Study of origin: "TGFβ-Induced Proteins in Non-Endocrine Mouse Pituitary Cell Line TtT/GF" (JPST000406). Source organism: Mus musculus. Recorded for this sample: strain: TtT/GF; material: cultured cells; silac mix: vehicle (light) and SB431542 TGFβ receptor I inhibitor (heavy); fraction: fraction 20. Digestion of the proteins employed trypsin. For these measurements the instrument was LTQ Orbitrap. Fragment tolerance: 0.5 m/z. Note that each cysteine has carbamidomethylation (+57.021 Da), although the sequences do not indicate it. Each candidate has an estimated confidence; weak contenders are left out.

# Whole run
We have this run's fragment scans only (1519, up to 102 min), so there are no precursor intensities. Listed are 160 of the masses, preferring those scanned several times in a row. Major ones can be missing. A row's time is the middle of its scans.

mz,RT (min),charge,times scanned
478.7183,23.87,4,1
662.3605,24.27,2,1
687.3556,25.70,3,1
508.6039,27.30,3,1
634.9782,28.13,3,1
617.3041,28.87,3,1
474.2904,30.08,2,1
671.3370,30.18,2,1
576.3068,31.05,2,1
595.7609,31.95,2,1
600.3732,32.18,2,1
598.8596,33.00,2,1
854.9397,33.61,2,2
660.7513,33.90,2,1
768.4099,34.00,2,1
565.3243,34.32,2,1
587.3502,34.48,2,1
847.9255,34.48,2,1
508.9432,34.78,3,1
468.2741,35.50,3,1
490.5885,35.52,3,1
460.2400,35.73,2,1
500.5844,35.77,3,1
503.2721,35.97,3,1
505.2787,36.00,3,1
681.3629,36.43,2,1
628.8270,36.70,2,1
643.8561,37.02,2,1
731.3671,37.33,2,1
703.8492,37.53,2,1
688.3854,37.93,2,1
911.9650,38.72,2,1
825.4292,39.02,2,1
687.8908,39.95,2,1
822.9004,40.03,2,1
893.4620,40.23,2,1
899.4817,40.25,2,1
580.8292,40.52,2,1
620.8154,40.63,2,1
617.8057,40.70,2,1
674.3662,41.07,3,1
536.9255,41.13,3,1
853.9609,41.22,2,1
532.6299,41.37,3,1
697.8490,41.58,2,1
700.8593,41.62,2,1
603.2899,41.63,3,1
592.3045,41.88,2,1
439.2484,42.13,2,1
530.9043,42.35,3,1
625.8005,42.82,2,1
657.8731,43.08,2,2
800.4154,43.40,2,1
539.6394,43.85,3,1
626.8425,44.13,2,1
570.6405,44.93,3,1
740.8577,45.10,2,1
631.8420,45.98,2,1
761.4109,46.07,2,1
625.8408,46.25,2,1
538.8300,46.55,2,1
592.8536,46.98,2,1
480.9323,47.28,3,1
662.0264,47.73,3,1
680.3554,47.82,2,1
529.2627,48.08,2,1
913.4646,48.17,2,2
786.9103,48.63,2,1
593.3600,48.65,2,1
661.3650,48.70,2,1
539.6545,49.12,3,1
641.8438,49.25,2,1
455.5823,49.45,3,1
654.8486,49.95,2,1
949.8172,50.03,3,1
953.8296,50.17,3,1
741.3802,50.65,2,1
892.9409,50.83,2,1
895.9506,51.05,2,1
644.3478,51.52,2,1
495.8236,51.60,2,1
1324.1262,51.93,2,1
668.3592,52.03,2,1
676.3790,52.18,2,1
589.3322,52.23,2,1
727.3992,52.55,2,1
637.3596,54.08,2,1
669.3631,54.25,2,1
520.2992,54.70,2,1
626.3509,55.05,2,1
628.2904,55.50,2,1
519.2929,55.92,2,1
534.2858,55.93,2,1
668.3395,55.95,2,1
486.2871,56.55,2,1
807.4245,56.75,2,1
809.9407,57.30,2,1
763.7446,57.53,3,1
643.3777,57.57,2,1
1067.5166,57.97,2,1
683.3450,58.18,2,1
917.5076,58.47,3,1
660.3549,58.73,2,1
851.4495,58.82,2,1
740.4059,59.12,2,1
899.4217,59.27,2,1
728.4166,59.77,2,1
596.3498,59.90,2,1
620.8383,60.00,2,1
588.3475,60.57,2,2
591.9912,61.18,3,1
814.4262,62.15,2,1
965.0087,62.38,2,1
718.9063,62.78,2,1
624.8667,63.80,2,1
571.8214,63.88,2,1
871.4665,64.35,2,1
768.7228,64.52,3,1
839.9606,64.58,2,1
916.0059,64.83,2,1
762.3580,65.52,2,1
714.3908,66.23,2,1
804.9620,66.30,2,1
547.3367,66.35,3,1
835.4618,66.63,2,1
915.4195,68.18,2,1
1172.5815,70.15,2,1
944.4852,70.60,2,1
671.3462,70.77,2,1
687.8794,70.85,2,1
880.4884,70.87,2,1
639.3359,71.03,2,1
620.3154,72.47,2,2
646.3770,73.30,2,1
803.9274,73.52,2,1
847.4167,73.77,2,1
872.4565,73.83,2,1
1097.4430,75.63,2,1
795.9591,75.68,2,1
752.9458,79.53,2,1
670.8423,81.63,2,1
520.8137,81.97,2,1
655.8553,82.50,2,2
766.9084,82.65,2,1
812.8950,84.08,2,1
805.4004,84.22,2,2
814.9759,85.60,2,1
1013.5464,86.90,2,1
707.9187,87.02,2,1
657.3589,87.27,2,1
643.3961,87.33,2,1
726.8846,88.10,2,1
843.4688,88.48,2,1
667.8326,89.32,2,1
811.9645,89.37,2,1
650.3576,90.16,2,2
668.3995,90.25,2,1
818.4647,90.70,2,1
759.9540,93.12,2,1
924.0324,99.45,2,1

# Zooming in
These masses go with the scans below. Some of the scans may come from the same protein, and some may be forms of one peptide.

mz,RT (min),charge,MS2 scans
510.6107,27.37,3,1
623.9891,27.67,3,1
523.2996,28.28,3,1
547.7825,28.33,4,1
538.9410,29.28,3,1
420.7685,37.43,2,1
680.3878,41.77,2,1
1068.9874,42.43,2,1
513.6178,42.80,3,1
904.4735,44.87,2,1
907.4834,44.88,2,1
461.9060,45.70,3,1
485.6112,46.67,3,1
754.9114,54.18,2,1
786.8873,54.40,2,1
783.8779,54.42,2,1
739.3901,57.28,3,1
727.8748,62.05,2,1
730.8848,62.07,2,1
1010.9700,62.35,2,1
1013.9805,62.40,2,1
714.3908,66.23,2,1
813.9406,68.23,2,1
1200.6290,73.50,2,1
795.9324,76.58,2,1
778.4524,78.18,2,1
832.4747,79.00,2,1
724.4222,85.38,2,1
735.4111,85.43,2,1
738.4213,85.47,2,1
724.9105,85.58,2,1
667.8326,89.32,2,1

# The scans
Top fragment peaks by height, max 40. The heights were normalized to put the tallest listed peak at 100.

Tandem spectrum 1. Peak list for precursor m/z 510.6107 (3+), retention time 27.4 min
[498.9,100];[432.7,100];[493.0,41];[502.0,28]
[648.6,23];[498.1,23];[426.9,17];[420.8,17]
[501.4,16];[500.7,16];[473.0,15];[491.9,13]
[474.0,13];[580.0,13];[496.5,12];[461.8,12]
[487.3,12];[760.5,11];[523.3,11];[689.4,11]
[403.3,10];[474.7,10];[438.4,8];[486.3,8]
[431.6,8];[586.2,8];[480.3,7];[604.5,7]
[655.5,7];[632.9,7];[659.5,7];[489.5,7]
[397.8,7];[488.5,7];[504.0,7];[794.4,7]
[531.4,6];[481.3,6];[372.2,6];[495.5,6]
Ions assigned: 403.3: y(3), 531.4: y(4), 659.5: y(5), 760.5: y(6), 473.0: y(8)(2+), 523.3: y(9)(2+), 580.0: y(10)(2+), 648.6: y(11)(2+), 432.7: y(11)(3+), 461.8: y(12)(3+), 372.2: b(3), 586.2: b(5), 500.7: b(9)(2+), 632.9: b(11)(2+), 689.4: b(12)(2+)
ID: FSHITPSTQQHLK[Label:13C(6)] (prob. 0.99)
From: Bax inhibitor 1 (Tmbim6, Q9D2C7)

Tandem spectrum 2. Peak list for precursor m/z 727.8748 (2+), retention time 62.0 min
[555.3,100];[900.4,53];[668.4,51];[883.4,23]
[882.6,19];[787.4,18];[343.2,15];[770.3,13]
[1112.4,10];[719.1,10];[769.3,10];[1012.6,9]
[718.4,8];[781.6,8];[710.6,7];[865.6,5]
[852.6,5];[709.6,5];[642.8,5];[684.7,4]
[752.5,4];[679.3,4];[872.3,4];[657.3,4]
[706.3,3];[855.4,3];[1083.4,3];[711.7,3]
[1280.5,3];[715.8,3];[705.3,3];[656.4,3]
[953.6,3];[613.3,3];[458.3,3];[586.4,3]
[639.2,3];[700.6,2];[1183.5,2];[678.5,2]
Ions assigned: 343.2: y(3), 458.3: y(4), 555.3: y(5), 668.4: y(6), 781.6: y(7), 852.6: y(8), 1012.6: y(9), 1083.4: y(10), 642.8: y(12)(2+), 787.4: b(8), 900.4: b(9), 1112.4: b(11), 1280.5: b(13), 586.4: b(6)-NH3, 656.4: b(7)-H2O, 657.3: b(7)-NH3, 769.3: b(8)-H2O, 770.3: b(8)-NH3, 882.6: b(9)-H2O, 883.4: b(9)-NH3, 719.1: p-H2O(2+)
ID: GLSNACALLPDPAR (prob. 0.99)
From: Prosaposin (Psap, Q61207)

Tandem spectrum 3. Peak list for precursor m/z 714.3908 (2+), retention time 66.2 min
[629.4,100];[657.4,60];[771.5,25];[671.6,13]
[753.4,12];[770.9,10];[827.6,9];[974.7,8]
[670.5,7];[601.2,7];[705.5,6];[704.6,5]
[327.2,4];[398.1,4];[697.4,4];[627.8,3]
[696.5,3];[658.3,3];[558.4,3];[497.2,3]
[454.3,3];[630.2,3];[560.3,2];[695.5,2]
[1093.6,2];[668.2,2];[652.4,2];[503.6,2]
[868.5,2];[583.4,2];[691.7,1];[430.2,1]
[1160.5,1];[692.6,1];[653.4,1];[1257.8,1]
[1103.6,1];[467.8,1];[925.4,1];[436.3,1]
Ions assigned: 560.3: y(6), 657.4: y(7), 827.6: y(9), 974.7: y(10), 629.4: y(13)(2+), 454.3: b(5), 601.2: b(6), 658.3: b(7), 771.5: b(8), 868.5: b(9), 1093.6: b(12), 436.3: b(5)-H2O, 753.4: b(8)-H2O, 705.5: p-H2O(2+)
ID: GLPGEFGLPGPAGPR[Label:13C(6)] (prob. 0.99)
From: Collagen alpha-2(I) chain (Col1a2, Q01149)

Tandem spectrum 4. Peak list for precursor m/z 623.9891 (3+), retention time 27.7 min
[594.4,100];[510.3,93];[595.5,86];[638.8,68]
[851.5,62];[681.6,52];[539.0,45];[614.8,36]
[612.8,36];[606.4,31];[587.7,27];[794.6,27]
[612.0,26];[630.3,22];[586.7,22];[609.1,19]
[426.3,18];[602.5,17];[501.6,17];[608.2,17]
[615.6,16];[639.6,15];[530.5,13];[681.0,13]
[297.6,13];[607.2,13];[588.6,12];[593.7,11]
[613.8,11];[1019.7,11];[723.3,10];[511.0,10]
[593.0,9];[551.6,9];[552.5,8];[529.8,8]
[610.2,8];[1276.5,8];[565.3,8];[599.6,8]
Ions assigned: 426.3: y(4), 594.4: y(6), 681.6: y(7), 794.6: y(8), 1019.7: y(10), 510.3: y(10)(2+), 851.5: b(7), 539.0: b(9)(2+), 1276.5: b(11), 565.3: y(11)-H2O(2+), 529.8: b(9)-H2O(2+), 723.3: b(6) or b(13)(2+)
ID: LEQHSQQPQLSPATSGR[Label:13C(6)] (prob. 0.90)
From: Torsin-1A-interacting protein 1 (Tor1aip1, Q921T2)

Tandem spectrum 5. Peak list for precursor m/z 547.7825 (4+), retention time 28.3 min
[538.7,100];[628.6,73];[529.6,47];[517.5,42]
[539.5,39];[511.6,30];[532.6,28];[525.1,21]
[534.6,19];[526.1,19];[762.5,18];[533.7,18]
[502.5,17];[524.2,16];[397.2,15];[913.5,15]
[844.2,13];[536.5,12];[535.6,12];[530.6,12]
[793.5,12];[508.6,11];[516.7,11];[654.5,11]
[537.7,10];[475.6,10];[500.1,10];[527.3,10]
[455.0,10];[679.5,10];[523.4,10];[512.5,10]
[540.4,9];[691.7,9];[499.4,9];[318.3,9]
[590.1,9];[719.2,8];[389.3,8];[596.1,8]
Ions assigned: 318.3: y(2), 389.3: y(3), 654.5: y(11)(2+), 719.2: y(12)(2+), 596.1: y(15)(3+), 628.6: y(16)(3+), 762.5: b(14)(2+), 502.5: y(4) or b(5), 590.1: y(10)(2+) or y(15)-H2O(3+), 844.2: y(14)(2+) or b(15)(2+)
ID: GNK[Label:13C(6)]PVSYEEAHAPHYIAHR[Label:13C(6)] (prob. 0.99)
From: Small ribosomal subunit protein uS3m (Mrps24, Q9CQV5)

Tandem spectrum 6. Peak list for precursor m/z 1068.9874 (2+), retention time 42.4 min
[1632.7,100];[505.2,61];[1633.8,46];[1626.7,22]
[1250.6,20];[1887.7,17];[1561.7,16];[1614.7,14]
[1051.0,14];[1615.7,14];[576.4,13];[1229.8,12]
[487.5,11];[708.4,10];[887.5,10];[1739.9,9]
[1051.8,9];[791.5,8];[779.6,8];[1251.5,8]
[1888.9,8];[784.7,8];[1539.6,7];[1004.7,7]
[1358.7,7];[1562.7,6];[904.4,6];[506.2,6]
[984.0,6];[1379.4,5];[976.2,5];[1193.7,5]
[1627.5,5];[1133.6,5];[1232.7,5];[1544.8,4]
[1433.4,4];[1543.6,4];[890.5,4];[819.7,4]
Ions assigned: 505.2: y(5), 576.4: y(6), 1193.7: y(11), 1250.6: y(12), 1539.6: y(14), 1626.7: y(15), 1739.9: y(16), 984.0: y(18)(2+), 887.5: b(8), 1561.7: b(14), 1632.7: b(15), 1887.7: b(18), 1543.6: b(14)-H2O, 1614.7: b(15)-H2O, 506.2: y(5)+i, 1251.5: y(12)+i, 1562.7: b(14)+i, 1627.5: y(15)+i, 1633.8: b(15)+i
ID: VAQVLSCEGEDEDEAPGTPK[Label:13C(6)] (prob. 0.99)
From: DNA ligase 1 (Lig1, P37913)

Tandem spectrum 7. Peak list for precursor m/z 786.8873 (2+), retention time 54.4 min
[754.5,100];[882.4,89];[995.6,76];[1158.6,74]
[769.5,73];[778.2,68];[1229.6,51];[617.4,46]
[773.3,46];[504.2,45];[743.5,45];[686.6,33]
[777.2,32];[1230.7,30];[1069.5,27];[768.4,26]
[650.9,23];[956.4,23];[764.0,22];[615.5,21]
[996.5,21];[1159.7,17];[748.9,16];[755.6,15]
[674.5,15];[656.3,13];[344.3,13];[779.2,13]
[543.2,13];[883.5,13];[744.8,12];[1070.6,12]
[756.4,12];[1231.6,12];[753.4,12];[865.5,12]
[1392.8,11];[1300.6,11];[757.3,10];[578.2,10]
Ions assigned: 504.2: y(3), 617.4: y(4), 754.5: y(5), 882.4: y(6), 995.6: y(7), 1158.6: y(8), 1229.6: y(9), 1300.6: y(10), 650.9: y(10)(2+), 686.6: y(11)(2+), 743.5: y(12)(2+), 578.2: b(6), 956.4: b(9), 1069.5: b(10), 1392.8: b(12), 865.5: y(6)-NH3, 344.3: y(2) or b(4), 615.5: y(9)(2+) or b(11)(2+), 778.2: p-H2O(2+), 755.6: y(5)+i, 883.5: y(6)+i, 996.5: y(7)+i, 1070.6: b(10)+i, 1159.7: y(8)+i, 1230.7: y(9)+i
ID: SNAAAYLQHLCYR[Label:13C(6)] (prob. 0.99)
From: Catenin delta-1 (Ctnnd1, P30999)

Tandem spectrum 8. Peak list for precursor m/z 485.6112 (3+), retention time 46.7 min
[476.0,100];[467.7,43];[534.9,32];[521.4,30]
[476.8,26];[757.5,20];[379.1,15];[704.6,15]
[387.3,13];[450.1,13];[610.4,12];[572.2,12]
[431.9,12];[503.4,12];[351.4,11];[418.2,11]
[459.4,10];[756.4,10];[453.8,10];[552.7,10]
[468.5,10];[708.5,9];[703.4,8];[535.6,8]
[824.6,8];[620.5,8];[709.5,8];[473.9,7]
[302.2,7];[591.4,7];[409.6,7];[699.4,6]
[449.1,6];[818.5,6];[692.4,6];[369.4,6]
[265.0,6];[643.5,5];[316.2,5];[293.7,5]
Ions assigned: 351.4: y(3), 521.4: y(5), 620.5: y(6), 824.6: y(8), 534.9: y(10)(2+), 387.3: b(3), 316.2: b(5)(2+), 418.2: b(7)(2+), 467.7: b(8)(2+), 369.4: b(3)-H2O, 818.5: b(7)-NH3, 503.4: b(9)(2+) or y(5)-H2O
ID: K[Label:13C(6)]DHPFGFVAVPTK[Label:13C(6)] (prob. 0.99)
From: SUMO-conjugating enzyme UBC9 (Ube2i, P63280)

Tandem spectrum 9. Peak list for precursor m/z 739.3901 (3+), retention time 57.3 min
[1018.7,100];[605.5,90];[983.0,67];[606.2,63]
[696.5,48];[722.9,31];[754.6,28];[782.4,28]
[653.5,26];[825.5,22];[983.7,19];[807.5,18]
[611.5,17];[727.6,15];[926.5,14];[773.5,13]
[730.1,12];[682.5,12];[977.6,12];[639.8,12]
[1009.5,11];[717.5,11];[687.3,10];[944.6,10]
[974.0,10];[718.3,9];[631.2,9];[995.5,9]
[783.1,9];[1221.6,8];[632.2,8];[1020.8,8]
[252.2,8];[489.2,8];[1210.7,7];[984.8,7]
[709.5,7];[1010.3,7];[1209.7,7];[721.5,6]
Ions assigned: 252.2: y(2), 653.5: y(5), 754.6: y(6), 825.5: y(7), 995.5: y(9), 1221.6: b(14), 611.5: b(14)(2+), 696.5: b(16)(2+), 782.4: b(18)(2+), 926.5: b(20)(2+), 983.0: b(21)(2+), 1018.7: b(22)(2+), 807.5: y(7)-H2O, 977.6: y(9)-H2O, 631.2: b(15)-H2O(2+), 722.9: b(17)-H2O(2+), 773.5: b(18)-H2O(2+), 974.0: b(21)-H2O(2+), 1009.5: b(22)-H2O(2+)
ID: AGESVLVHGASGGVGLATCQIAR[Label:13C(6)] (prob. 0.90)
From: Quinone oxidoreductase (Cryz, P47199)

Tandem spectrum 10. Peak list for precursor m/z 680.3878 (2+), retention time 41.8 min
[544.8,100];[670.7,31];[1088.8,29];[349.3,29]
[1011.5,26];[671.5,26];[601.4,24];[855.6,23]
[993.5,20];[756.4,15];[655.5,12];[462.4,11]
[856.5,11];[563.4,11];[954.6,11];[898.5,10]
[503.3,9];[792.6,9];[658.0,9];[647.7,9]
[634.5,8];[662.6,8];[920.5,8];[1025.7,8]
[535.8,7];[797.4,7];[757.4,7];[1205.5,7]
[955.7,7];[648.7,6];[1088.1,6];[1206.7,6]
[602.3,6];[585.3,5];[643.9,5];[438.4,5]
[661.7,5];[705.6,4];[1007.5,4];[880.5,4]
Ions assigned: 349.3: y(3), 462.4: y(4), 563.4: y(5), 634.5: y(6), 705.6: y(7), 792.6: y(8), 920.5: y(9), 1088.8: y(11), 544.8: y(11)(2+), 601.4: y(12)(2+), 655.5: b(7), 797.4: b(9), 898.5: b(10), 1011.5: b(11), 880.5: b(10)-H2O, 993.5: b(11)-H2O
ID: SALPAQSAATLPAR[Label:13C(6)] (prob. 0.99)
From: Spectrin beta chain, non-erythrocytic 1 (Sptbn1, Q62261)

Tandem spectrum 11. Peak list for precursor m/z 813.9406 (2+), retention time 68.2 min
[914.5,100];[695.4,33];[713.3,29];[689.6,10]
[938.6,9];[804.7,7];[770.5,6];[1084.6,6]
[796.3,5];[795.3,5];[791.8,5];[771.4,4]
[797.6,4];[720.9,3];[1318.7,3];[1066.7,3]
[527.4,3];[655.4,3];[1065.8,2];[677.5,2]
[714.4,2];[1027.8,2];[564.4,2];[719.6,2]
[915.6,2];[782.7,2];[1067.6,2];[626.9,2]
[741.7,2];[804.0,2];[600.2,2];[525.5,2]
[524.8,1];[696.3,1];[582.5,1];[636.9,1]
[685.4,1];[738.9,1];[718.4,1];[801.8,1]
Ions assigned: 689.6: y(7), 914.5: y(10), 1027.8: y(11), 1084.6: y(12), 655.4: y(15)(2+), 720.9: y(16)(2+), 713.3: b(8), 938.6: b(11), 1318.7: b(15), 1066.7: y(12)-H2O, 695.4: b(8)-H2O, 696.3: b(8)-H2O+i, 714.4: b(8)+i, 915.6: y(10)+i
ID: GEMGPAGIPGAPGLIGAR[Label:13C(6)] (prob. 0.90)
From: Collagen alpha-1(III) chain (Col3a1, P08121)

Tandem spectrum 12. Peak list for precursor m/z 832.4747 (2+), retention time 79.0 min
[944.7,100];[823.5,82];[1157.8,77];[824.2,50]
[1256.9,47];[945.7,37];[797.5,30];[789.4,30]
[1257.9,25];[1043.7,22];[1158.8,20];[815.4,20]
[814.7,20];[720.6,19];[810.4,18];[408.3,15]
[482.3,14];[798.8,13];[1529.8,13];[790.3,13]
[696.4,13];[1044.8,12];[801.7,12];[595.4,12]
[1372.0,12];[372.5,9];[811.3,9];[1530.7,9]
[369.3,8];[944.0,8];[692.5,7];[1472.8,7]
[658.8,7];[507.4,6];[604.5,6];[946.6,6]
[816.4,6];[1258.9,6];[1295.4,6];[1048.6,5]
Ions assigned: 369.3: y(3), 482.3: y(4), 595.4: y(5), 696.4: y(6), 797.5: y(7), 944.7: y(8), 1043.7: y(9), 1157.8: y(10), 1256.9: y(11), 1372.0: y(12), 1472.8: y(13), 1529.8: y(14), 408.3: b(4), 507.4: b(5), 720.6: b(7), 604.5: b(6)-NH3, 692.5: a(7), 823.5: p-H2O(2+), 945.7: y(8)+i, 1044.8: y(9)+i, 1158.8: y(10)+i, 1257.9: y(11)+i, 1530.7: y(14)+i
ID: K[Label:13C(6)]GTDVNVFTTILTSR[Label:13C(6)] (prob. 0.99)
From: Annexin A1 (Anxa1, P10107)

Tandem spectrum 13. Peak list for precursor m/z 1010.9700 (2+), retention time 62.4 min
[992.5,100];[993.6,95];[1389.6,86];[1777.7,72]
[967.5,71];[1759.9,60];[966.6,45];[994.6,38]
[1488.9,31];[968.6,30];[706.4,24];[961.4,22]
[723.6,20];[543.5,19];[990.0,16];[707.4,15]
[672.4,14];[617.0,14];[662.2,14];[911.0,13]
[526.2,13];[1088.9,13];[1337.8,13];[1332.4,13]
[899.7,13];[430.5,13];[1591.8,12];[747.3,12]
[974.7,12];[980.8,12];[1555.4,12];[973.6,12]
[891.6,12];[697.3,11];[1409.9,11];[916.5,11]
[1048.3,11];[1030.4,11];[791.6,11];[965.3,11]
Ions assigned: 430.5: y(4), 543.5: y(5), 916.5: y(8), 973.6: y(9), 1389.6: y(13), 1488.9: y(14), 911.0: y(17)(2+), 961.4: y(18)(2+), 1048.3: b(10), 1591.8: b(15), 1777.7: b(17), 1030.4: b(10)-H2O, 1759.9: b(17)-H2O, 672.4: y(6) or b(7)-NH3, 1332.4: y(12) or b(13)-NH3
ID: VTFQGVGDEDGEDEISVPK (prob. 0.99)
From: CD2 antigen cytoplasmic tail-binding protein 2 (Cd2bp2, Q9CWK3)

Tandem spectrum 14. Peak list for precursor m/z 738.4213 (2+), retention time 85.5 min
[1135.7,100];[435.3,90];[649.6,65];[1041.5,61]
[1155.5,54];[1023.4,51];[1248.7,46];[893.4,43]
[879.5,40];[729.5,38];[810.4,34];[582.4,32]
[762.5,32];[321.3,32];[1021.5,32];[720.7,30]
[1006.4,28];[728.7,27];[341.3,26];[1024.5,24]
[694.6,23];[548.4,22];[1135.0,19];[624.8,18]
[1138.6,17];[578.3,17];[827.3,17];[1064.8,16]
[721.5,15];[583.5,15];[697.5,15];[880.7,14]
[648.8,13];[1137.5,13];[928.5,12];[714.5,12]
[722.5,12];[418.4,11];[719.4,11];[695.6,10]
Ions assigned: 321.3: y(3), 435.3: y(4), 548.4: y(5), 649.6: y(6), 762.5: y(7), 893.4: y(8), 1021.5: y(9), 1135.7: y(10), 1248.7: y(11), 624.8: y(11)(2+), 341.3: b(3), 714.5: b(6), 827.3: b(7), 928.5: b(8), 1041.5: b(9), 1155.5: b(10), 418.4: y(4)-NH3, 697.5: b(6)-NH3, 1137.5: b(10)-H2O, 1138.6: b(10)-NH3, 729.5: p-H2O(2+)
ID: NLINQMLTINPAK[Label:13C(6)] (prob. 0.99)
From: Calcium/calmodulin-dependent protein kinase type II subunit beta (Camk2b, P28652) (or a close relative)

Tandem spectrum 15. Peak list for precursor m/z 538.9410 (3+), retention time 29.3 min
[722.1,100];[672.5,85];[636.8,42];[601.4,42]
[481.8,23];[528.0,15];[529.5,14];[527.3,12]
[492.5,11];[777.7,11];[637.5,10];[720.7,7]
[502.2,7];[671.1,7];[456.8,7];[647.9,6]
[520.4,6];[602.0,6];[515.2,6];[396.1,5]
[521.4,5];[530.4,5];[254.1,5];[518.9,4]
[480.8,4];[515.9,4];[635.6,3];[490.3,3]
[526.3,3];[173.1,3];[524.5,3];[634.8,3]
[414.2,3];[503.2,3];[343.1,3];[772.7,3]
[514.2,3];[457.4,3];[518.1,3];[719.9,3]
Ions assigned: 502.2: y(4), 456.8: y(8)(2+), 492.5: y(9)(2+), 528.0: y(10)(2+), 601.4: y(11)(2+), 636.8: y(12)(2+), 672.5: y(13)(2+), 722.1: y(14)(2+), 481.8: y(14)(3+), 173.1: b(2), 414.2: b(5), 254.1: b(3)-H2O, 503.2: y(4)+i
ID: ATVAAFAASEGHSHPR[Label:13C(6)] (prob. 0.99)
From: Protein lin-7 homolog C (Lin7c, O88952) (or a close relative)

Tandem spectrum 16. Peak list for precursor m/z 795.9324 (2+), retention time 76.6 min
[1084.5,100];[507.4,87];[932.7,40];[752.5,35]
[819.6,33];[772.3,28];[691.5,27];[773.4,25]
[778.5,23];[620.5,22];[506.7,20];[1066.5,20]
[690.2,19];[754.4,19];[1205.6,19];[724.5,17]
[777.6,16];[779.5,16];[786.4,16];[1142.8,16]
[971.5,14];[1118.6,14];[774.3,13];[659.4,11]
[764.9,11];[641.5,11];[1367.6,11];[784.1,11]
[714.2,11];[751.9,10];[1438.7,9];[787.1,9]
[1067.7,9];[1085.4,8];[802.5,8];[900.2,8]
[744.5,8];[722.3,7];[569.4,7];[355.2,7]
Ions assigned: 507.4: y(5), 620.5: y(6), 691.5: y(7), 819.6: y(8), 932.7: y(9), 1118.6: y(10), 1205.6: y(11), 659.4: b(6), 772.3: b(7), 900.2: b(8), 971.5: b(9), 1084.5: b(10), 1367.6: b(13), 1438.7: b(14), 802.5: y(8)-NH3, 641.5: b(6)-H2O, 754.4: b(7)-H2O, 1066.5: b(10)-H2O, 744.5: a(7), 1085.4: b(10)+i
ID: AGEQSWIQALPSVAK[Label:13C(6)] (prob. 0.99)
From: D-glutamate cyclase, mitochondrial (Dglucy, Q8BH86)

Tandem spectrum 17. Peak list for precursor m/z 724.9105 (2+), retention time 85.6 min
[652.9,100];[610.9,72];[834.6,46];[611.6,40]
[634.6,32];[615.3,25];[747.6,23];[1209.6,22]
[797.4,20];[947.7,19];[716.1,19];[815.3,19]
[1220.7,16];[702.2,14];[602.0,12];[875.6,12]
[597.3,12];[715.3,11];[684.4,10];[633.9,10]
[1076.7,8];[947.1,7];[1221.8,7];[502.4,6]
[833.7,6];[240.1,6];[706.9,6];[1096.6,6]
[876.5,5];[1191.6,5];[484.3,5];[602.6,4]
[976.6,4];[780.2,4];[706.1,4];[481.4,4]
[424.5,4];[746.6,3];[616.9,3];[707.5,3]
Ions assigned: 240.1: y(2), 424.5: y(4), 634.6: y(6), 747.6: y(7), 834.6: y(8), 947.7: y(9), 1076.7: y(10), 652.9: y(12)(2+), 502.4: b(5), 615.3: b(6), 702.2: b(7), 815.3: b(8), 1096.6: b(11), 1209.6: b(12), 484.3: b(5)-H2O, 597.3: b(6)-H2O, 684.4: b(7)-H2O, 797.4: b(8)-H2O, 1191.6: b(12)-H2O, 716.1: p-H2O(2+)
ID: GSPMEISLPIALSK[Label:13C(6)] (prob. 0.99)
From: Leukotriene A-4 hydrolase (Lta4h, P24527)

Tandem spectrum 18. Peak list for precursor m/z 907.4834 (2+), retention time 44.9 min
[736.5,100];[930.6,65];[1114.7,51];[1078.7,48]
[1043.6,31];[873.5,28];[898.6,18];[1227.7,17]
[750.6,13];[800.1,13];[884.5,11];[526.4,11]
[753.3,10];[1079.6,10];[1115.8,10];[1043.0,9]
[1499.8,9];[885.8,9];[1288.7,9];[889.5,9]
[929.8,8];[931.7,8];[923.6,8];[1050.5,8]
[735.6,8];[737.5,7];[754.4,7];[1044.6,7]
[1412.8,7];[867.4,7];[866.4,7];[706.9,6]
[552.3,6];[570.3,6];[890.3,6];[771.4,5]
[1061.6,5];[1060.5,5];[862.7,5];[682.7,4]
Ions assigned: 526.4: y(6), 736.5: y(8), 873.5: y(9), 930.6: y(10), 1043.6: y(11), 1114.7: y(12), 1227.7: y(13), 1412.8: y(16), 706.9: y(16)(2+), 1499.8: y(17), 750.6: y(17)(2+), 800.1: y(18)(2+), 771.4: b(9), 884.5: b(10), 1078.7: b(12), 1288.7: b(14), 570.3: b(7)-NH3, 866.4: b(10)-H2O, 867.4: b(10)-NH3, 923.6: b(11)-H2O, 1060.5: b(12)-H2O, 1061.6: b(12)-NH3, 1050.5: a(12), 898.6: p-H2O(2+), 737.5: y(8)+i, 931.7: y(10)+i, 1044.6: y(11)+i, 1079.6: b(12)+i, 1115.8: y(12)+i
ID: TNVSGGAIALGHPLGGSGSR[Label:13C(6)] (prob. 0.99)
From: 3-ketoacyl-CoA thiolase, mitochondrial (Acaa2, Q8BWT1)

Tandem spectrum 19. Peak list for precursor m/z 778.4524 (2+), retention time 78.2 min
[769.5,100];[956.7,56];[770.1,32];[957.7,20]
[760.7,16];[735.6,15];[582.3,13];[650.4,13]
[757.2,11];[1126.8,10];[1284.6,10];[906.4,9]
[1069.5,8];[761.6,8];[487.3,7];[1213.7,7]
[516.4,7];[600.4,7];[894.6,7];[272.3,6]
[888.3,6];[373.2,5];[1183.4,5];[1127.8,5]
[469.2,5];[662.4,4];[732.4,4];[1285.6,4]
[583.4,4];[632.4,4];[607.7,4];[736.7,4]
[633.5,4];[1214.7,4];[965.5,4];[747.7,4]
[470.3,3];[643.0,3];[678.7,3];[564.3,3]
Ions assigned: 516.4: y(4), 956.7: y(8), 1069.5: y(9), 1126.8: y(10), 1213.7: y(11), 1284.6: y(12), 643.0: y(12)(2+), 678.7: y(13)(2+), 487.3: b(6), 600.4: b(7), 469.2: b(6)-H2O, 582.3: b(7)-H2O, 769.5: p-H2O(2+), 583.4: b(7)-H2O+i, 957.7: y(8)+i, 1127.8: y(10)+i, 1214.7: y(11)+i, 1285.6: y(12)+i
ID: EAAASGLPLMVIIHK[Label:13C(6)] (prob. 0.99)
From: Thioredoxin domain-containing protein 12 (Txndc12, Q9CQU0)

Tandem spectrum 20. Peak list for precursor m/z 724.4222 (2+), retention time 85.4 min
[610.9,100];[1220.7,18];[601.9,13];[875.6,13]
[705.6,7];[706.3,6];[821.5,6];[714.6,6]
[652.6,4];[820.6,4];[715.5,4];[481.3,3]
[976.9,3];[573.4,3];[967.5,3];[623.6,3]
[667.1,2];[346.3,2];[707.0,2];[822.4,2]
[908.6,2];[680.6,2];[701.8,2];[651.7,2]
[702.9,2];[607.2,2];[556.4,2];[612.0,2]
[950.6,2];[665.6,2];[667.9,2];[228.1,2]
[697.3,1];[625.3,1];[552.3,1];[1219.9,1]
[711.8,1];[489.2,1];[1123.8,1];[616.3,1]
Ions assigned: 481.3: y(4), 552.3: y(5), 875.6: y(8), 1220.7: y(11), 610.9: y(11)(2+), 573.4: b(5), 967.5: b(9), 601.9: y(11)-H2O(2+), 652.6: b(6)-H2O
ID: NLPFTPILASVNR[Label:13C(6)] (prob. 0.99)
From: Choline transporter-like protein 1 (Slc44a1, Q6X893)

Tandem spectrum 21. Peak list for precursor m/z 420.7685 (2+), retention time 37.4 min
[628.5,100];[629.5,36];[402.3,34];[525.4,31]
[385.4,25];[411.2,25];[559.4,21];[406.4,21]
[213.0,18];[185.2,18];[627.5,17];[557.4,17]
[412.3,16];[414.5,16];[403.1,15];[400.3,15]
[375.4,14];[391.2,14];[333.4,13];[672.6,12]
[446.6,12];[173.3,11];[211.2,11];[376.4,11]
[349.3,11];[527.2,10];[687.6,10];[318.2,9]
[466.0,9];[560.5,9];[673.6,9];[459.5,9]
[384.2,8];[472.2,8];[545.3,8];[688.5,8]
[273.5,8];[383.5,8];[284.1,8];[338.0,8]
Ions assigned: 557.4: y(4), 628.5: y(5), 284.1: b(3), 525.4: b(5), 185.2: a(2), 629.5: y(5)+i
ID: LVAQLYK[Label:13C(6)] (prob. 0.98)
From: Citrate synthase, mitochondrial (Cs, Q9CZU6)

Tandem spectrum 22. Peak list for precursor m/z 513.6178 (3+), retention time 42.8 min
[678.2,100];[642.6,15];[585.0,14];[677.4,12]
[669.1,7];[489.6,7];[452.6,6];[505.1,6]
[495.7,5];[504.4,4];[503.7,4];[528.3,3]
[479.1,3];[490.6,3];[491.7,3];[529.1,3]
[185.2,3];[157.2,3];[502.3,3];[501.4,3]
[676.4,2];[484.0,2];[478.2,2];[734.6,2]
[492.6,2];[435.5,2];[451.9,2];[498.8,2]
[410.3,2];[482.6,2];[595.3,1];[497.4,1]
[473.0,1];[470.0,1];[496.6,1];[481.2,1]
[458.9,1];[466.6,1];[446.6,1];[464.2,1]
Ions assigned: 528.3: y(9)(2+), 585.0: y(10)(2+), 642.6: y(11)(2+), 678.2: y(12)(2+), 734.6: y(13)(2+), 185.2: b(2), 157.2: a(2)
ID: ALADLVHSHIQSNK[Label:13C(6)] (prob. 0.99)
From: Ferrochelatase, mitochondrial (Fech, P22315)

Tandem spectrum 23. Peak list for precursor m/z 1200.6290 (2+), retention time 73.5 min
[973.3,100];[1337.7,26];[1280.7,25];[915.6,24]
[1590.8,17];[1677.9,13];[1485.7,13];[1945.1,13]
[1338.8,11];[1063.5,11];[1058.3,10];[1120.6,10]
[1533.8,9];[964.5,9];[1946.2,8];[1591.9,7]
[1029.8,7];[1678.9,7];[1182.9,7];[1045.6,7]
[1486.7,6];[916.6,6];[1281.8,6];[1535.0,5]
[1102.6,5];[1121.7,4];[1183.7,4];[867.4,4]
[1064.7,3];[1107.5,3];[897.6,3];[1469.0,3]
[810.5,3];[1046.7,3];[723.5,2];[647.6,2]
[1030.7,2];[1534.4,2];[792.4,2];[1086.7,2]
Ions assigned: 1086.7: y(12), 1280.7: y(14), 1337.7: y(15), 1533.8: y(17), 1590.8: y(18), 1677.9: y(19), 1945.1: y(22), 973.3: y(22)(2+), 1029.8: y(23)(2+), 1058.3: y(24)(2+), 1107.5: y(25)(2+), 723.5: b(8), 810.5: b(9), 867.4: b(10), 964.5: b(11), 1063.5: b(12), 1120.6: b(13), 1485.7: b(17), 897.6: y(10)-H2O, 792.4: b(9)-H2O, 1045.6: b(12)-H2O, 1102.6: b(13)-H2O, 915.6: y(10) or y(21)-H2O(2+), 1046.7: b(12)-H2O+i, 1064.7: b(12)+i, 1121.7: b(13)+i, 1281.8: y(14)+i, 1338.8: y(15)+i, 1486.7: b(17)+i, 1591.9: y(18)+i, 1678.9: y(19)+i, 1946.2: y(22)+i
ID: GEVGLPGLSGPVGPPGNPGTNGLTGAK (prob. 0.99)
From: Collagen alpha-2(I) chain (Col1a2, Q01149)

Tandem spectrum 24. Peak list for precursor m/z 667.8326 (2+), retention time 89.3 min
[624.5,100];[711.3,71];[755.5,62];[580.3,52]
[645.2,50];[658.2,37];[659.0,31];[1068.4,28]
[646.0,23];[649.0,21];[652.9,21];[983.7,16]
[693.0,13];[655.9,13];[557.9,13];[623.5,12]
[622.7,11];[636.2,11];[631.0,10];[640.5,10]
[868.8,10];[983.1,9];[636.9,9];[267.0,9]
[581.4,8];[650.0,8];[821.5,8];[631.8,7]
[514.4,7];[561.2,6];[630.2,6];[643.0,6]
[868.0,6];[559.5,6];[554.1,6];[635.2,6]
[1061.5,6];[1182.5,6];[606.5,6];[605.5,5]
Ions assigned: 267.0: y(2), 624.5: y(5), 755.5: y(6), 868.8: y(7), 983.7: y(8), 557.9: y(9)(2+), 580.3: b(5), 711.3: b(6), 1068.4: b(9), 1182.5: b(10), 606.5: y(5)-H2O, 581.4: b(5)+i
ID: GYMDLMPFINK[Label:13C(6)] (prob. 0.99)
From: Thioredoxin-like protein 1 (Txnl1, Q8CDN6)

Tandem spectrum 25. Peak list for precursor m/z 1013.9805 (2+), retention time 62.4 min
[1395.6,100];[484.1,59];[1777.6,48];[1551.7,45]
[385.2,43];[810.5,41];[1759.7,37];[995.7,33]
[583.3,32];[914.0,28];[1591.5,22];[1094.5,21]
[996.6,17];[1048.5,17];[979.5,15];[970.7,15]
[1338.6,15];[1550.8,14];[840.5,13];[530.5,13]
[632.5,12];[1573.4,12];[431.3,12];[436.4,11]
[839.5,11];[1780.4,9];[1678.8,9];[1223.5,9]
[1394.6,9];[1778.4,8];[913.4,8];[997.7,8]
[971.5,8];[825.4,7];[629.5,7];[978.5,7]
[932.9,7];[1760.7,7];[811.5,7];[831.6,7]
Against scan 13, the neutral mass is about 6.02 Da heavier. Shared peaks include that scan's b(10), b(15) and b(17). Shifted by that mass, divided by the ion's charge: that scan's y(4) to 436.4, y(9) to 979.5, y(13) to 1395.6, y(17)(2+) to 914.0.
Ions assigned: 436.4: y(4), 979.5: y(9), 1094.5: y(10), 1223.5: y(11), 1338.6: y(12), 1395.6: y(13), 1551.7: y(15), 840.5: y(16)(2+), 914.0: y(17)(2+), 632.5: b(6), 1048.5: b(10), 1591.5: b(15), 1678.8: b(16), 1777.6: b(17), 831.6: y(16)-H2O(2+), 1759.7: b(17)-H2O
ID: VTFQGVGDEDGEDEISVPK[Label:13C(6)] (prob. 0.99)
From: CD2 antigen cytoplasmic tail-binding protein 2 (Cd2bp2, Q9CWK3)

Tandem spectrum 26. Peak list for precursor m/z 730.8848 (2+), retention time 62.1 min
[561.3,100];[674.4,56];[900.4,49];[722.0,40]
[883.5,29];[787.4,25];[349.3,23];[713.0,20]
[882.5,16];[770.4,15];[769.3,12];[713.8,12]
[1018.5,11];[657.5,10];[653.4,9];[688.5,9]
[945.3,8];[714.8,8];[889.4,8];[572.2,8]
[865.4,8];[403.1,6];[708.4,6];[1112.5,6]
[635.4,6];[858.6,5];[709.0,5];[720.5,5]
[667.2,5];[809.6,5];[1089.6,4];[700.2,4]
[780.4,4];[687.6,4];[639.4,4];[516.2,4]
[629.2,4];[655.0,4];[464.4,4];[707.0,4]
Relative to scan 2, the neutral mass is about 6.02 Da heavier. Recurring here: scan 2's b(9) and b(11). Moved by the same mass: scan 2's y(3) to 349.3, y(4) to 464.4, y(5) to 561.3, y(6) to 674.4, y(8) to 858.6.
Ions assigned: 349.3: y(3), 464.4: y(4), 561.3: y(5), 674.4: y(6), 858.6: y(8), 1018.5: y(9), 1089.6: y(10), 900.4: b(9), 1112.5: b(11), 769.3: b(8)-H2O, 882.5: b(9)-H2O, 883.5: b(9)-NH3, 770.4: y(7)-NH3 or b(8)-NH3, 787.4: b(8) or y(7), 722.0: p-H2O(2+)
ID: GLSNACALLPDPAR[Label:13C(6)] (prob. 0.99)
From: Prosaposin (Psap, Q61207)

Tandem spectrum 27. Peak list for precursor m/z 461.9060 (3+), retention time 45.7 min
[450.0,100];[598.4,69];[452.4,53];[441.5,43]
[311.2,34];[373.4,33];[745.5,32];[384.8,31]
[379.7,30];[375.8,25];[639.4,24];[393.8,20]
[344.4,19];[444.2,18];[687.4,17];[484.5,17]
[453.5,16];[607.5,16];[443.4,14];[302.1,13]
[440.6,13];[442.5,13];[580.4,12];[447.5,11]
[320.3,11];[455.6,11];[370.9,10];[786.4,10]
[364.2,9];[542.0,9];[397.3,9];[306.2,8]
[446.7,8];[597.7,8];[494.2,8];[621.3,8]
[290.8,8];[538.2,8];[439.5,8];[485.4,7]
Ions assigned: 397.3: y(3), 484.5: y(4), 598.4: y(5), 745.5: y(6), 373.4: y(6)(2+), 538.2: b(5), 639.4: b(6), 320.3: b(6)(2+), 786.4: b(7), 393.8: b(7)(2+), 494.2: b(9)(2+), 580.4: y(5)-H2O, 621.3: b(6)-H2O, 311.2: b(6)-H2O(2+), 384.8: b(7)-H2O(2+), 542.0: b(10)-H2O(2+), 607.5: y(10)(2+) or b(11)-H2O(2+)
ID: GIHETTFNSIMK[Label:13C(6)] (prob. 0.99)
From: Actin, cytoplasmic 2 (Actg1, P63260) (or a close relative)

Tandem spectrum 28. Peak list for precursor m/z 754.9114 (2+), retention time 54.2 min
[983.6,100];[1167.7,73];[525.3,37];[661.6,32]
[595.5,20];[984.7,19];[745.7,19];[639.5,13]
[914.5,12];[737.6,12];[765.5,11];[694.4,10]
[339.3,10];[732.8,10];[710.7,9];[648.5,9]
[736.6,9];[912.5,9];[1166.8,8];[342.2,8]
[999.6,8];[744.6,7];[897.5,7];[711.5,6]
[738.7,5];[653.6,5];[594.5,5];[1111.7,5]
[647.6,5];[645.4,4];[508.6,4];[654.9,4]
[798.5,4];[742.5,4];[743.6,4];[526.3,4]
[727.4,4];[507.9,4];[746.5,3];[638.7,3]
Ions assigned: 595.5: y(6), 694.4: y(7), 765.5: y(8), 912.5: y(9), 999.6: y(10), 1167.7: y(12), 648.5: y(13)(2+), 342.2: b(3), 914.5: b(9), 639.5: y(13)-H2O(2+), 727.4: b(7)-NH3, 798.5: b(8)-NH3, 897.5: b(9)-NH3, 983.6: b(10)-H2O, 745.7: p-H2O(2+), 984.7: b(10)-H2O+i
ID: VNQPASFAVSLNGAK[Label:13C(6)] (prob. 0.99)
From: Filamin-A (Flna, Q8BTM8)

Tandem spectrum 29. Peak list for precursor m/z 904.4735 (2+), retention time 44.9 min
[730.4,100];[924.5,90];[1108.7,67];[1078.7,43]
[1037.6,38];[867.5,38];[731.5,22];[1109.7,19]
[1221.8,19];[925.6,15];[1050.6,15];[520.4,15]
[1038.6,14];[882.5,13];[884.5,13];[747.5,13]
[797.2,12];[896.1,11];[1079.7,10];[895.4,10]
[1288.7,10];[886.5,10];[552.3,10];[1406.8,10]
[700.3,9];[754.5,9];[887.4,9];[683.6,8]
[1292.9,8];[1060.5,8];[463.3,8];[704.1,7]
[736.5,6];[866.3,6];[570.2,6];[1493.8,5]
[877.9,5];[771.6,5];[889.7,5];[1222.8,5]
Against scan 18, the neutral mass is about 6.02 Da lighter. Shared peaks include that scan's b(9), b(10), b(12) and b(14). Shifted by that mass: that scan's y(6) to 520.4, y(8) to 730.4, y(9) to 867.5, y(10) to 924.5, y(11) to 1037.6.
Ions assigned: 463.3: y(5), 520.4: y(6), 730.4: y(8), 867.5: y(9), 924.5: y(10), 1037.6: y(11), 1108.7: y(12), 1221.8: y(13), 1292.9: y(14), 1406.8: y(16), 704.1: y(16)(2+), 1493.8: y(17), 747.5: y(17)(2+), 797.2: y(18)(2+), 700.3: b(8), 771.6: b(9), 884.5: b(10), 1078.7: b(12), 1288.7: b(14), 570.2: b(7)-NH3, 754.5: b(9)-NH3, 1060.5: b(12)-H2O, 736.5: b(17)-H2O(2+), 1050.6: a(12), 895.4: p-H2O(2+), 731.5: y(8)+i, 925.6: y(10)+i, 1038.6: y(11)+i, 1079.7: b(12)+i, 1109.7: y(12)+i, 1222.8: y(13)+i
ID: TNVSGGAIALGHPLGGSGSR (prob. 0.99)
From: 3-ketoacyl-CoA thiolase, mitochondrial (Acaa2, Q8BWT1)

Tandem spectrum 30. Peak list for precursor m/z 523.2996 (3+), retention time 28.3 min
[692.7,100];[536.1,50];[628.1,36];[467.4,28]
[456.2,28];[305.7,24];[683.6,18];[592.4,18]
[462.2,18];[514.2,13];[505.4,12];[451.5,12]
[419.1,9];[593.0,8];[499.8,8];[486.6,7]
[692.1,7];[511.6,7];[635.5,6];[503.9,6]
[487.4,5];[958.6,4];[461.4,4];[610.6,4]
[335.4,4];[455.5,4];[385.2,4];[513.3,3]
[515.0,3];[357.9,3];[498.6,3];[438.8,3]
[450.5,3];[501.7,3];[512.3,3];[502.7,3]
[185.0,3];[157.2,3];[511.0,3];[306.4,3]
Ions assigned: 335.4: y(3), 610.6: y(5), 467.4: y(8)(2+), 536.1: y(9)(2+), 592.4: y(10)(2+), 628.1: y(11)(2+), 419.1: y(11)(3+), 692.7: y(12)(2+), 462.2: y(12)(3+), 385.2: b(4), 635.5: b(6), 958.6: b(9), 683.6: y(12)-H2O(2+), 456.2: y(12)-H2O(3+), 157.2: a(2)
ID: AIEALHGHELR[Label:13C(6)]PGR[Label:13C(6)] (prob. 0.99)
From: RNA-binding protein 14 (Rbm14, Q8C2Q3)

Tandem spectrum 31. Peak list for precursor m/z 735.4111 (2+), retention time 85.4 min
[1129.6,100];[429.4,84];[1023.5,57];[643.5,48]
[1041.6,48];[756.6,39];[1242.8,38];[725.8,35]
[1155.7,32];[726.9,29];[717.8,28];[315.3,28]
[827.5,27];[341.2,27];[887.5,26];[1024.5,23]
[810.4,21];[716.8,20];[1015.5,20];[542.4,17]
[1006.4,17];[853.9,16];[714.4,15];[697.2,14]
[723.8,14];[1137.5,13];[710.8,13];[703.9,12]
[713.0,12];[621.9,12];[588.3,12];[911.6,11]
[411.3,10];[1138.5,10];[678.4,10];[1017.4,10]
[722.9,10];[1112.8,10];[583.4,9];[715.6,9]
Compared with scan 14, the neutral mass is about 6.02 Da lighter. Shared peaks include scan 14's b(3), b(6), b(7), b(9) and b(10). Shifted by that mass: scan 14's y(3) to 315.3, y(4) to 429.4, y(5) to 542.4, y(6) to 643.5, y(7) to 756.6.
Ions assigned: 315.3: y(3), 429.4: y(4), 542.4: y(5), 643.5: y(6), 756.6: y(7), 887.5: y(8), 1015.5: y(9), 1129.6: y(10), 1242.8: y(11), 621.9: y(11)(2+), 678.4: y(12)(2+), 341.2: b(3), 583.4: b(5), 714.4: b(6), 827.5: b(7), 1041.6: b(9), 1155.7: b(10), 411.3: y(4)-H2O, 810.4: b(7)-NH3, 911.6: b(8)-NH3, 1023.5: b(9)-H2O, 715.6: b(6)+i, 1024.5: b(9)-H2O+i
ID: NLINQMLTINPAK (prob. 0.99)
From: Calcium/calmodulin-dependent protein kinase type II subunit beta (Camk2b, P28652) (or a close relative)

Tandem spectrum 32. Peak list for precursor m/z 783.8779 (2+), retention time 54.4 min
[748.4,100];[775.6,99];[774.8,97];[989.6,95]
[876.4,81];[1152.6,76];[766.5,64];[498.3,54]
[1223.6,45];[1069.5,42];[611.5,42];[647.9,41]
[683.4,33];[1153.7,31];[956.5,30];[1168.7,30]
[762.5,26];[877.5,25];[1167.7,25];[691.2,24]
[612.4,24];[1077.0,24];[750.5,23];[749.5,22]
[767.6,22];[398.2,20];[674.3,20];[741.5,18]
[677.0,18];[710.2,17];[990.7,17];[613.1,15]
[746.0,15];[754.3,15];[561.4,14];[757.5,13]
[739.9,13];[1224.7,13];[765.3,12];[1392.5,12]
Relative to scan 7, this peptide measures about 6.02 Da lighter. Shared peaks include scan 7's b(9), b(10) and b(12). Shifted by that mass: that scan's y(3) to 498.3, y(4) to 611.5, y(5) to 748.4, y(6) to 876.4, y(7) to 989.6.
Ions assigned: 498.3: y(3), 611.5: y(4), 748.4: y(5), 876.4: y(6), 989.6: y(7), 1152.6: y(8), 1223.6: y(9), 647.9: y(10)(2+), 683.4: y(11)(2+), 691.2: b(7), 956.5: b(9), 1069.5: b(10), 1392.5: b(12), 398.2: b(5)-NH3, 674.3: b(7)-NH3, 774.8: p-H2O(2+), 749.5: y(5)+i, 877.5: y(6)+i, 990.7: y(7)+i, 1153.7: y(8)+i, 1224.7: y(9)+i
ID: SNAAAYLQHLCYR (prob. 0.99)
From: Catenin delta-1 (Ctnnd1, P30999)

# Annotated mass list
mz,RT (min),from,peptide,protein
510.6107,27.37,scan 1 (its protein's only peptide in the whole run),FSHITPSTQQHLK[Label:13C(6)],Tmbim6 (rests on one peptide)
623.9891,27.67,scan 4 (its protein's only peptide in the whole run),LEQHSQQPQLSPATSGR[Label:13C(6)],Tor1aip1 (rests on one peptide)
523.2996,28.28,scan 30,AIEALHGHELR[Label:13C(6)]PGR[Label:13C(6)],Rbm14
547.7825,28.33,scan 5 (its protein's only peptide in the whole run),GNK[Label:13C(6)]PVSYEEAHAPHYIAHR[Label:13C(6)],Mrps24 (rests on one peptide)
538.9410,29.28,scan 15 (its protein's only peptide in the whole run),ATVAAFAASEGHSHPR[Label:13C(6)],Lin7c (or a close relative) (rests on one peptide)
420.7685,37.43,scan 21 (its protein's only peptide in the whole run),LVAQLYK[Label:13C(6)],Cs (rests on one peptide)
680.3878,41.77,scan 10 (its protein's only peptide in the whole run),SALPAQSAATLPAR[Label:13C(6)],Sptbn1 (rests on one peptide)
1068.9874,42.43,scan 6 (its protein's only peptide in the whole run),VAQVLSCEGEDEDEAPGTPK[Label:13C(6)],Lig1 (rests on one peptide)
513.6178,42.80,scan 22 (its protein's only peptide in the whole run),ALADLVHSHIQSNK[Label:13C(6)],Fech (rests on one peptide)
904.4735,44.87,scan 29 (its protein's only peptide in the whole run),TNVSGGAIALGHPLGGSGSR,Acaa2 (rests on one peptide)
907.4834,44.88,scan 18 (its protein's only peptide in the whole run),TNVSGGAIALGHPLGGSGSR[Label:13C(6)],Acaa2 (rests on one peptide)
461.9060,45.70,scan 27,GIHETTFNSIMK[Label:13C(6)],Actg1 (or a close relative)
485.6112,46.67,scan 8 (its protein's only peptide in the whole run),K[Label:13C(6)]DHPFGFVAVPTK[Label:13C(6)],Ube2i (rests on one peptide)
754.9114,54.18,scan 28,VNQPASFAVSLNGAK[Label:13C(6)],Flna
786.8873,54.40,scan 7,SNAAAYLQHLCYR[Label:13C(6)],Ctnnd1
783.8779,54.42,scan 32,SNAAAYLQHLCYR,Ctnnd1
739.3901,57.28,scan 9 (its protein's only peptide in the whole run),AGESVLVHGASGGVGLATCQIAR[Label:13C(6)],Cryz (rests on one peptide)
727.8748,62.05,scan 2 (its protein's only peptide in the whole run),GLSNACALLPDPAR,Psap (rests on one peptide)
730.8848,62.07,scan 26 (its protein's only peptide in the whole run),GLSNACALLPDPAR[Label:13C(6)],Psap (rests on one peptide)
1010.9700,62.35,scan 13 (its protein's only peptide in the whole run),VTFQGVGDEDGEDEISVPK,Cd2bp2 (rests on one peptide)
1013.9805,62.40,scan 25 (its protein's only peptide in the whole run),VTFQGVGDEDGEDEISVPK[Label:13C(6)],Cd2bp2 (rests on one peptide)
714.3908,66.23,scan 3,GLPGEFGLPGPAGPR[Label:13C(6)],Col1a2
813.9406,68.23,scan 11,GEMGPAGIPGAPGLIGAR[Label:13C(6)],Col3a1
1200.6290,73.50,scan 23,GEVGLPGLSGPVGPPGNPGTNGLTGAK,Col1a2
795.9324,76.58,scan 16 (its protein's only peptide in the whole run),AGEQSWIQALPSVAK[Label:13C(6)],Dglucy (rests on one peptide)
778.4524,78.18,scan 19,EAAASGLPLMVIIHK[Label:13C(6)],Txndc12
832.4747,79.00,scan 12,K[Label:13C(6)]GTDVNVFTTILTSR[Label:13C(6)],Anxa1
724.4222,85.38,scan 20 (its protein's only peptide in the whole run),NLPFTPILASVNR[Label:13C(6)],Slc44a1 (rests on one peptide)
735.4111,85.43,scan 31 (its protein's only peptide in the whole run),NLINQMLTINPAK,Camk2b (or a close relative) (rests on one peptide)
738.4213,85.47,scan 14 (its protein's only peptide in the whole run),NLINQMLTINPAK[Label:13C(6)],Camk2b (or a close relative) (rests on one peptide)
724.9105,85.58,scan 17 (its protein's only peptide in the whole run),GSPMEISLPIALSK[Label:13C(6)],Lta4h (rests on one peptide)
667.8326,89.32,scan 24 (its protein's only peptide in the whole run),GYMDLMPFINK[Label:13C(6)],Txnl1 (rests on one peptide)

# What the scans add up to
- Scans 3 and 23: 2 peptides of Collagen alpha-2(I) chain (Col1a2, Q01149). These scans cover residues 289-315 and 580-594 of its 1372 residues.